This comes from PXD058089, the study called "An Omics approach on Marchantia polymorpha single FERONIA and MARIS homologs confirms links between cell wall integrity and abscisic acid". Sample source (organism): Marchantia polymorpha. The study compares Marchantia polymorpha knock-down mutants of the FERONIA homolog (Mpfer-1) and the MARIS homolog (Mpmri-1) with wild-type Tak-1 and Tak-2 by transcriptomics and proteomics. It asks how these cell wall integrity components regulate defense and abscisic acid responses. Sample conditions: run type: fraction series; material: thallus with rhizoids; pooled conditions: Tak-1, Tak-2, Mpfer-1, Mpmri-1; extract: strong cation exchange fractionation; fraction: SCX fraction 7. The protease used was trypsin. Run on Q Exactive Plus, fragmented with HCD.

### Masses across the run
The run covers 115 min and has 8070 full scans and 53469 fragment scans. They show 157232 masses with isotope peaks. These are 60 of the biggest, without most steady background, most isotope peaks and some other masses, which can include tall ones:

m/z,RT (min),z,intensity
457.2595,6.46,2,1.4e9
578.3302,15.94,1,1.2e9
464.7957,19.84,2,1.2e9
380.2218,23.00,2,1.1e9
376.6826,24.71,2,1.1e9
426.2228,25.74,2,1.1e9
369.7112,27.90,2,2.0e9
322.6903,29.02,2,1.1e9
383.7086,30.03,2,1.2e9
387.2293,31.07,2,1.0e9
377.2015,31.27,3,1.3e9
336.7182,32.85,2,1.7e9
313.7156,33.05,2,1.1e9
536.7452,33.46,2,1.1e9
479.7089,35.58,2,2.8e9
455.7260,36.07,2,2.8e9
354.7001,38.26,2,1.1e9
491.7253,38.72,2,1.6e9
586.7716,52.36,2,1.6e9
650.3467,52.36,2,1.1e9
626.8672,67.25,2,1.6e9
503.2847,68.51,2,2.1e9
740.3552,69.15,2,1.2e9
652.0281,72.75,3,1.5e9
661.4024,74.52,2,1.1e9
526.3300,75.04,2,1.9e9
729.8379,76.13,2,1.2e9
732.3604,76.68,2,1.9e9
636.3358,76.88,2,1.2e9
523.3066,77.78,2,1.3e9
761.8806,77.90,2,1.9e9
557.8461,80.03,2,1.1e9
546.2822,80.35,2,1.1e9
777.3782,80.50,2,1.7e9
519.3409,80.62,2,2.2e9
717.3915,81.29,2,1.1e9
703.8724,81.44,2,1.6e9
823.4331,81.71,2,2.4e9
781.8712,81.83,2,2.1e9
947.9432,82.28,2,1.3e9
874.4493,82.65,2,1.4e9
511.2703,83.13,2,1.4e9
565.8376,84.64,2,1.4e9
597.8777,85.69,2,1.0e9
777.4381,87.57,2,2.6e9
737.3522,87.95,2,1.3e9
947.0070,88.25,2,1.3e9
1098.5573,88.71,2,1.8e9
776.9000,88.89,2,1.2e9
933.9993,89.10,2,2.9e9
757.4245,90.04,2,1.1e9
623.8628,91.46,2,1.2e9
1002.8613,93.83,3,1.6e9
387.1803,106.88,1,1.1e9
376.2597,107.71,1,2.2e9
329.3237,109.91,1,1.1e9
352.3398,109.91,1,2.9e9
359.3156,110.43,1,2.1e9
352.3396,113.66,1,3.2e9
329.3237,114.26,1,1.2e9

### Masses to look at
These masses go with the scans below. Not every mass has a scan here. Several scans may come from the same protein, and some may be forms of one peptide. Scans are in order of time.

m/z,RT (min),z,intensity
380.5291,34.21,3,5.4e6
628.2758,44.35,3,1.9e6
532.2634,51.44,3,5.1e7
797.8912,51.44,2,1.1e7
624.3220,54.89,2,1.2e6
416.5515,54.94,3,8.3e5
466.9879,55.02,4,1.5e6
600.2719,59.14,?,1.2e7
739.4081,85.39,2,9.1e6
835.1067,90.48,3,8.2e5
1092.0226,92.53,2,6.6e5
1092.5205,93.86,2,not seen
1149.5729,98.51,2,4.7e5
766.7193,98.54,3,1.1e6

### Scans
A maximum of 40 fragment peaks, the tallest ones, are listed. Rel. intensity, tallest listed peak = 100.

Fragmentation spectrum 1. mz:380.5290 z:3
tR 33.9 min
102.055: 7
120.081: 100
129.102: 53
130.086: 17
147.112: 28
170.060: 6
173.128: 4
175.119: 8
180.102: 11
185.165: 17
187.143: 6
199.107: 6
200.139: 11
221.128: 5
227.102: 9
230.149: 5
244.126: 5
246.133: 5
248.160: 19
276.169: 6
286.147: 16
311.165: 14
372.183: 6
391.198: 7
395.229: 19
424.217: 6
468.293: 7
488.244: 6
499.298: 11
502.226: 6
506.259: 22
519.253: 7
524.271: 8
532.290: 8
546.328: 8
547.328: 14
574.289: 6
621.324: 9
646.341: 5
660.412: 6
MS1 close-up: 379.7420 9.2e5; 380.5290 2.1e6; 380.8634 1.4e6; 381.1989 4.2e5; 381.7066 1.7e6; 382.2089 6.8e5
Interpreted peaks:
y1: 147.112
y2: 248.160
y3: 395.229
y4: 524.271
y5: 621.324
y5²⁺: 311.165
b2: 276.169
b3: 391.198
b4: 519.253
y1-H2O: 129.102
y1-NH3: 130.086
y2-H2O: 230.149
y4-H2O: 506.259
y8-NH3²⁺: 488.244
b4-NH3: 502.226
internal PE-CO: 199.107
internal PE: 227.102
Imm-E: 102.055
Imm-F: 120.081
Call: FKDQPEFTK
ID confidence: 99%

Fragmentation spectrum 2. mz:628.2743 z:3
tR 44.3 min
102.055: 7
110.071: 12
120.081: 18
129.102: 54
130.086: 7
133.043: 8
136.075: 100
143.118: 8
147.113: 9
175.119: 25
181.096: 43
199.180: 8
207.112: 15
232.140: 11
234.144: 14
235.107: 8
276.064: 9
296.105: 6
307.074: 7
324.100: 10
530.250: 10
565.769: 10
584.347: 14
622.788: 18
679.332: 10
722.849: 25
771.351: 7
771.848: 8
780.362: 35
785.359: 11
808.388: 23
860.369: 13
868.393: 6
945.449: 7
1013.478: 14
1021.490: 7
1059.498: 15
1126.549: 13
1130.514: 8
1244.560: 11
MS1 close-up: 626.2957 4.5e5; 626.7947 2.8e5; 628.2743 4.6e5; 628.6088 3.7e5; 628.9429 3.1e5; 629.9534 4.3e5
Interpreted peaks:
y1: 175.119
y7: 808.388
y8: 945.449
y10: 1059.498
y10²⁺: 530.250
y11²⁺: 565.769
y12: 1244.560
y12²⁺: 622.788
y13²⁺: 679.332
y14²⁺: 722.849
y15²⁺: 780.362
y16²⁺: 860.369
b2: 324.100
y15-H2O²⁺: 771.351
y15-NH3²⁺: 771.848
a2: 296.105
internal C[+57.0215]D: 276.064
Imm-E: 102.055
Imm-H: 110.071
Imm-C(cam): 133.043
Imm-Y: 136.075
Call: YC[+57.0215]DSINAGGHGYNAVER
ID confidence: 99%

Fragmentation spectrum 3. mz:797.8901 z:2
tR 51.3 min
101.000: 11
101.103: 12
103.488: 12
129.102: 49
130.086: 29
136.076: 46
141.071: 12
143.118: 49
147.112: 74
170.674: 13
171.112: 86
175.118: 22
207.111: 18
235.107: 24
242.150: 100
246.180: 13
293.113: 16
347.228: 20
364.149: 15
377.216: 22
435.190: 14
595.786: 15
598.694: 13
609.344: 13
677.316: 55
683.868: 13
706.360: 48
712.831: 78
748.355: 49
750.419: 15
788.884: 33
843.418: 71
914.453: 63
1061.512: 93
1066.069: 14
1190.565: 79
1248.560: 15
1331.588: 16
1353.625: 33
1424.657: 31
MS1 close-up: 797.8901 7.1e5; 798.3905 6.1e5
Interpreted peaks:
y1: 147.112
y2: 246.180
y3: 347.228
y6: 706.360
y7: 843.418
y8: 914.453
y9: 1061.512
y10: 1190.565
y10²⁺: 595.786
y11: 1353.625
y11²⁺: 677.316
y12: 1424.657
y12²⁺: 712.831
y13²⁺: 748.355
b2: 171.112
b3: 242.150
b11: 1248.560
y1-H2O: 129.102
y1-NH3: 130.086
b12-H2O: 1331.588
a2: 143.118
precursor-H2O²⁺: 788.884
internal AY-CO: 207.111
internal AY: 235.107
internal YE: 293.113
internal AYE: 364.149
Imm-Y: 136.076
Call: VAAYEFAHTEETVK
ID confidence: 99%

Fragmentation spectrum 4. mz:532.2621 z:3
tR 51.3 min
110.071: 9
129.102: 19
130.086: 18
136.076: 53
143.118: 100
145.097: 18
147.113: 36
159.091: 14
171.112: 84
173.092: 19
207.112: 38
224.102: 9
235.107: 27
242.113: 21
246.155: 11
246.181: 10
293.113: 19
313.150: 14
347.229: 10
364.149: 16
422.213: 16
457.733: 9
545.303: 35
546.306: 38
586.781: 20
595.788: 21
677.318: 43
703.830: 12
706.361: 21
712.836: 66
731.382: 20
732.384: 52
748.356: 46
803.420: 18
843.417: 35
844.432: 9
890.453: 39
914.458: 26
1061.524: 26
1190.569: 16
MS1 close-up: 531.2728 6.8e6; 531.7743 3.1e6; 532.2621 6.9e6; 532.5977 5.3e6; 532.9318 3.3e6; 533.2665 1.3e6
Same neutral mass as scan 3, in a different charge state and at about the same time. The peaks in common include scan 3's y7, y8, y9, y10, y10²⁺, y11²⁺, y12²⁺ and y13²⁺.
Interpreted peaks:
y1: 147.113
y2: 246.181
y3: 347.229
y6: 706.361
y7: 843.417
y7²⁺: 422.213
y8: 914.458
y8²⁺: 457.733
y9: 1061.524
y10: 1190.569
y10²⁺: 595.788
y11²⁺: 677.318
y12²⁺: 712.836
y13²⁺: 748.356
b2: 171.112
y1-H2O: 129.102
y1-NH3: 130.086
y10-H2O²⁺: 586.781
y12-H2O²⁺: 703.830
a2: 143.118
internal AY-CO: 207.112
internal AY: 235.107
internal YE: 293.113
internal AYE: 364.149
Imm-H: 110.071
Imm-Y: 136.076
Call: VAAYEFAHTEETVK
ID confidence: 99%

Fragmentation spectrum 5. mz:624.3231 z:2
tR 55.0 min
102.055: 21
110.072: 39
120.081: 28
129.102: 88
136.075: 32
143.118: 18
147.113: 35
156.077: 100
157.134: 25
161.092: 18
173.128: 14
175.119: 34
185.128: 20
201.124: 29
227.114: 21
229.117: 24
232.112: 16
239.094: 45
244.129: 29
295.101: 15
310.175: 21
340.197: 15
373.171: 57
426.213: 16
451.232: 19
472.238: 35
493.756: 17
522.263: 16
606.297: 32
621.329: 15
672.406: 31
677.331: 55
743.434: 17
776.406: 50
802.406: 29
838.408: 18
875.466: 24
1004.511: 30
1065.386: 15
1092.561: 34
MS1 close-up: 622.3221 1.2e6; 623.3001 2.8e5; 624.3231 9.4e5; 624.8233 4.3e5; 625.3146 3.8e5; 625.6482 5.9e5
Interpreted peaks:
y1: 156.077
y2: 227.114
y3: 340.197
y5: 606.297
y6: 677.331
y7: 776.406
y8: 875.466
y9: 1004.511
b3: 244.129
b4: 373.171
b5: 472.238
b11: 1092.561
y4-H2O: 451.232
y9-H2O²⁺: 493.756
internal LA-CO: 157.134
internal LA: 185.128
internal VE-CO: 201.124
internal VE: 229.117
Imm-E: 102.055
Imm-H: 110.072
Call: SGVEVVAHELAH
ID confidence: 99%

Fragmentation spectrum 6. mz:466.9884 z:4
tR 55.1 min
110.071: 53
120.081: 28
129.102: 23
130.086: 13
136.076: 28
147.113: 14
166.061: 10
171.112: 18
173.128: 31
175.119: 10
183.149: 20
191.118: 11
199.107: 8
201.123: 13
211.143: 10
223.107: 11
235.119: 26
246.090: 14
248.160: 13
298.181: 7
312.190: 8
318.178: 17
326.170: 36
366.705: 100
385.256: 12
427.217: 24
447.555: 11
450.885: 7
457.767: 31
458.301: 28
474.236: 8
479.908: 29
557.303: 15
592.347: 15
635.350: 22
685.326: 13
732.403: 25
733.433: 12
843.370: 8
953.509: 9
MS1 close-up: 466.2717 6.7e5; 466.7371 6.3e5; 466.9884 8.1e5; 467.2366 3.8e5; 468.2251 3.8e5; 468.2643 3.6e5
Interpreted peaks:
y1: 147.113
y2: 248.160
y4: 458.301
y5²⁺: 298.181
y9: 953.509
y12³⁺: 447.555
y13³⁺: 479.908
b2: 199.107
b3: 312.190
b4: 427.217
y1-H2O: 129.102
y1-NH3: 130.086
a2: 171.112
internal PID: 326.170
Imm-H: 110.071
Imm-Y: 136.076
Call: TPIDPHSYTDAAHPLTK picked at isotope +1
ID confidence: 99%

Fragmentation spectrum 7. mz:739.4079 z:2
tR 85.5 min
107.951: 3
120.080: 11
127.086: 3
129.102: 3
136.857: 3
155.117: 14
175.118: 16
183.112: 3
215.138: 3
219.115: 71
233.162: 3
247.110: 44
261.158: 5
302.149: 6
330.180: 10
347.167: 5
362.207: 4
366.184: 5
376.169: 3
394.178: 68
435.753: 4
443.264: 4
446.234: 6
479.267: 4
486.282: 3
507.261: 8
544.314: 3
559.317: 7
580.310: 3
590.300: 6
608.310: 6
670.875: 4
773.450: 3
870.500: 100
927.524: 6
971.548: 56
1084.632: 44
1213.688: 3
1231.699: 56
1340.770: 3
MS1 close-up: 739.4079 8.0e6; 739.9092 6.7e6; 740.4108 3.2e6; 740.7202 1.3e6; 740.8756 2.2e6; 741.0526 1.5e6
Interpreted peaks:
y1: 175.118
y3: 347.167
y4: 446.234
y5: 559.317
y7: 773.450
y8: 870.500
y8²⁺: 435.753
y9: 971.548
y9²⁺: 486.282
y10: 1084.632
y11: 1231.699
b2: 247.110
b3: 394.178
b4: 507.261
b5: 608.310
y11-H2O: 1213.688
b2-CH4SO: 183.112
b3-CH4SO: 330.180
b3-H2O: 376.169
b4-CH4SO: 443.264
b5-CH4SO: 544.314
b5-H2O: 590.300
a2: 219.115
a3: 366.184
a4: 479.267
a5: 580.310
internal LT: 215.138
internal FL-CO: 233.162
internal FL: 261.158
internal FLT: 362.207
Imm-F: 120.080
Call: M[+15.9949]VFLTPTIIVGDR
ID confidence: 99%

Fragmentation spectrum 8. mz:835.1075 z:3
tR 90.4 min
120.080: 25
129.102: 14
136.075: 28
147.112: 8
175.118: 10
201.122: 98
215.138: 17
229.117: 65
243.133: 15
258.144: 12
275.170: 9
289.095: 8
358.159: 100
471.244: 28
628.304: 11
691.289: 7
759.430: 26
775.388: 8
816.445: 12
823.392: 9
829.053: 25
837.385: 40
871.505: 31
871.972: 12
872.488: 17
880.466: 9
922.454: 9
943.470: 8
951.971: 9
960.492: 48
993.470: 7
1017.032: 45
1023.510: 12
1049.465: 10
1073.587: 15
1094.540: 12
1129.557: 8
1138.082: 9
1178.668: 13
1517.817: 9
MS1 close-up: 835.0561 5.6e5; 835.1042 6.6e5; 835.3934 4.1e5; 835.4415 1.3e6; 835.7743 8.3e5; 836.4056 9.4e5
Interpreted peaks:
y1: 147.112
y2: 275.170
y8: 871.505
y11: 1178.668
y14²⁺: 759.430
y15²⁺: 816.445
y16²⁺: 880.466
y17²⁺: 960.492
y18²⁺: 1017.032
b2: 229.117
b3: 358.159
b4: 471.244
y1-H2O: 129.102
y2-NH3: 258.144
y16-NH3²⁺: 871.972
y17-NH3²⁺: 951.971
a2: 201.122
internal IE-CO: 215.138
internal IE: 243.133
internal C[+57.0215]Q: 289.095
Call: DIEILC[+57.0215]QNPELGHLPVVMAVQK
ID confidence: 99%

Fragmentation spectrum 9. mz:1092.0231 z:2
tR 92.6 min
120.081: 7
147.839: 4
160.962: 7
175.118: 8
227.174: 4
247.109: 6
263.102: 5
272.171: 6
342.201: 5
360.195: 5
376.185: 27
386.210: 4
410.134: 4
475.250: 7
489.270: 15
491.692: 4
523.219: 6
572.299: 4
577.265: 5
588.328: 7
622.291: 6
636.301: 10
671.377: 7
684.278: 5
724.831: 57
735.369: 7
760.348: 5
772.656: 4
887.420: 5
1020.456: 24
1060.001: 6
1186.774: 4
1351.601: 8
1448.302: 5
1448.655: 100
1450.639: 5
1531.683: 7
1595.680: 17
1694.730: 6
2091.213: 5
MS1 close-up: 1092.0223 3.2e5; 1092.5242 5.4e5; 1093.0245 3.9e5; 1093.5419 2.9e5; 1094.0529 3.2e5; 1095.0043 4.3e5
Interpreted peaks:
y1: 175.118
y2: 272.171
y3: 386.210
y7: 760.348
y9: 1020.456
y12: 1351.601
y13: 1448.655
y13²⁺: 724.831
y14: 1595.680
y15: 1694.730
b2: 263.102
b3: 376.185
b4: 489.270
b5: 588.328
b6: 735.369
y14-CH4SO: 1531.683
b6-CH4SO: 671.377
internal LL: 227.174
internal VM[+15.9949]: 247.109
internal DLL: 342.201
internal LVM[+15.9949]: 360.195
Imm-F: 120.081
Call: FDLLVM[+15.9949]PPSFPYGGMENPR
ID confidence: 99%

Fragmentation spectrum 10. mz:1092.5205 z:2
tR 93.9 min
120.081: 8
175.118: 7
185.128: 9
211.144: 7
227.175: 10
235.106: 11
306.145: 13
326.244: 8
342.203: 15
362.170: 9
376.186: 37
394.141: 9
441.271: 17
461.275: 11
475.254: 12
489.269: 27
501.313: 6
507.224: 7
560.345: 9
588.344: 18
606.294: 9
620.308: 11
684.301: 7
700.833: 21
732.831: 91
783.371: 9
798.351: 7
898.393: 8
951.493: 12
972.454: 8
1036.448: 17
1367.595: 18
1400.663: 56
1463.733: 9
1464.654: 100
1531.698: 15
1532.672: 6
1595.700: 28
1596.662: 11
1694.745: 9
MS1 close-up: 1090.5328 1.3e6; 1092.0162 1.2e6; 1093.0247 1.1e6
Interpreted peaks:
y1: 175.118
y9: 1036.448
y12: 1367.595
y12²⁺: 684.301
y13: 1464.654
y13²⁺: 732.831
y14: 1595.700
y14²⁺: 798.351
b3: 376.186
b4: 489.269
y9-CH4SO: 972.454
y13-CH4SO: 1400.663
y13-CH4SO²⁺: 700.833
y14-CH4SO: 1531.698
a2: 235.106
a4: 461.275
internal LL: 227.175
internal LLV: 326.244
internal DLL: 342.203
internal DLLV: 441.271
Imm-F: 120.081
Call: FDLLVMPPSFPYGGM[+15.9949]ENPR picked at isotope +1
ID confidence: 85%

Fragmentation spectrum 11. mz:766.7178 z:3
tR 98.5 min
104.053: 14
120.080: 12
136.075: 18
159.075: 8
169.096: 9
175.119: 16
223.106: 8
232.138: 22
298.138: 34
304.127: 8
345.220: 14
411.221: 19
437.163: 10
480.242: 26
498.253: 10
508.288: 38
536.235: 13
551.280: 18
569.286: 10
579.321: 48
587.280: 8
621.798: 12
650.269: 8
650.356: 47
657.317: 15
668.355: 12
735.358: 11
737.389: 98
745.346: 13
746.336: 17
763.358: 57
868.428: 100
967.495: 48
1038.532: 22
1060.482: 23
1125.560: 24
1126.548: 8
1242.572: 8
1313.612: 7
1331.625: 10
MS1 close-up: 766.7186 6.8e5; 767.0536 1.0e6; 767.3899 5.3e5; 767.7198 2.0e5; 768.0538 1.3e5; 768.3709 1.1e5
Interpreted peaks:
y1: 175.119
y2: 232.138
y3: 345.220
y4: 508.288
y5: 579.321
y6: 650.356
y7: 737.389
y8: 868.428
y9: 967.495
y10: 1038.532
y11: 1125.560
b4: 437.163
b5: 536.235
b6: 650.269
b7: 763.358
b10: 1060.482
b13: 1331.625
b3-H2O: 304.127
b7-H2O: 745.346
b7-NH3: 746.336
b12-H2O: 1242.572
b13-H2O: 1313.612
a2: 223.106
a7: 735.358
internal SA: 159.075
internal PA: 169.096
internal PAE: 298.138
internal IPAE: 411.221
internal PAELS: 498.253
internal PAELSA: 569.286
Imm-M: 104.053
Imm-Y: 136.075
Call: YSADVNIPAELSAVMSAAYIGR
ID confidence: 99%

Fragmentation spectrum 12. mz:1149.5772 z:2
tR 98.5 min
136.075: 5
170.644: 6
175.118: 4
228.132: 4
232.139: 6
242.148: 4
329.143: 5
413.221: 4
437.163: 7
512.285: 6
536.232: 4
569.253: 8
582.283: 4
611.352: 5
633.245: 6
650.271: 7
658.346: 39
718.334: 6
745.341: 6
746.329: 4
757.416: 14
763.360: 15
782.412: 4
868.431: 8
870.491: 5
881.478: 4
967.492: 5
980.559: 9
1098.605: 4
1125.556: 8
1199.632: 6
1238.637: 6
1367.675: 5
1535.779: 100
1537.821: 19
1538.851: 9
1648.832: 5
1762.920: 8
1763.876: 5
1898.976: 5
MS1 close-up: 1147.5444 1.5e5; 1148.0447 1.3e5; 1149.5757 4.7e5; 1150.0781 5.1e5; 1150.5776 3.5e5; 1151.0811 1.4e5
The same neutral mass as scan 11, at another charge and at about the same time. Recurring here: that scan's b5, b6, b7, y1, y2, y8, y9 and y11.
Interpreted peaks:
y1: 175.118
y2: 232.139
y8: 868.431
y9: 967.492
y11: 1125.556
y12: 1238.637
y13: 1367.675
y15: 1535.779
y16: 1648.832
y17: 1762.920
b4: 437.163
b5: 536.232
b6: 650.271
b7: 763.360
b6-NH3: 633.245
b7-H2O: 745.341
b7-NH3: 746.329
internal NI: 228.132
internal DVN: 329.143
Imm-Y: 136.075
Call: YSADVNIPAELSAVMSAAYIGR
ID confidence: 99%

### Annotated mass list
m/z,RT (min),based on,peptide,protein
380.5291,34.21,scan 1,FKDQPEFTK,Calponin-homology (CH) domain-containing protein (A0A176WTV7)
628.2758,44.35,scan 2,YC[+57.0215]DSINAGGHGYNAVER,Calponin-homology (CH) domain-containing protein (A0A176WTV7)
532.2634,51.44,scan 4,VAAYEFAHTEETVK,Calponin-homology (CH) domain-containing protein (A0A176WTV7)
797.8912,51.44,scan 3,VAAYEFAHTEETVK,Calponin-homology (CH) domain-containing protein (A0A176WTV7)
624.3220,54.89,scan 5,SGVEVVAHELAH,Calponin-homology (CH) domain-containing protein (A0A176WTV7)
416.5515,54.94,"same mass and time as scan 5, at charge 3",SGVEVVAHELAH,Calponin-homology (CH) domain-containing protein (A0A176WTV7)
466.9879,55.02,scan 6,TPIDPHSYTDAAHPLTK picked at isotope +1,Calponin-homology (CH) domain-containing protein (A0A176WTV7)
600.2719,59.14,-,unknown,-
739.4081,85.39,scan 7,M[+15.9949]VFLTPTIIVGDR,Calponin-homology (CH) domain-containing protein (A0A176WTV7)
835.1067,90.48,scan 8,DIEILC[+57.0215]QNPELGHLPVVMAVQK,Calponin-homology (CH) domain-containing protein (A0A176WTV7)
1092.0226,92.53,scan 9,FDLLVM[+15.9949]PPSFPYGGMENPR,Calponin-homology (CH) domain-containing protein (A0A176WTV7)
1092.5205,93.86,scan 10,FDLLVMPPSFPYGGM[+15.9949]ENPR picked at isotope +1,Calponin-homology (CH) domain-containing protein (A0A176WTV7)
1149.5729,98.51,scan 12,YSADVNIPAELSAVMSAAYIGR,Calponin-homology (CH) domain-containing protein (A0A176WTV7)
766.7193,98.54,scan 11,YSADVNIPAELSAVMSAAYIGR,Calponin-homology (CH) domain-containing protein (A0A176WTV7)

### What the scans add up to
- Scans 1, 2, 3, 4, 5, 6, 7, 8, 9, 10, 11 and 12: 9 peptides of Calponin-homology (CH) domain-containing protein (AXG93_1154s1670, A0A176WTV7). These scans cover residues 261-277, 350-371, 889-905, 1036-1057, 1108-1121, 1135-1178 and 1235-1243 of its 1480 residues.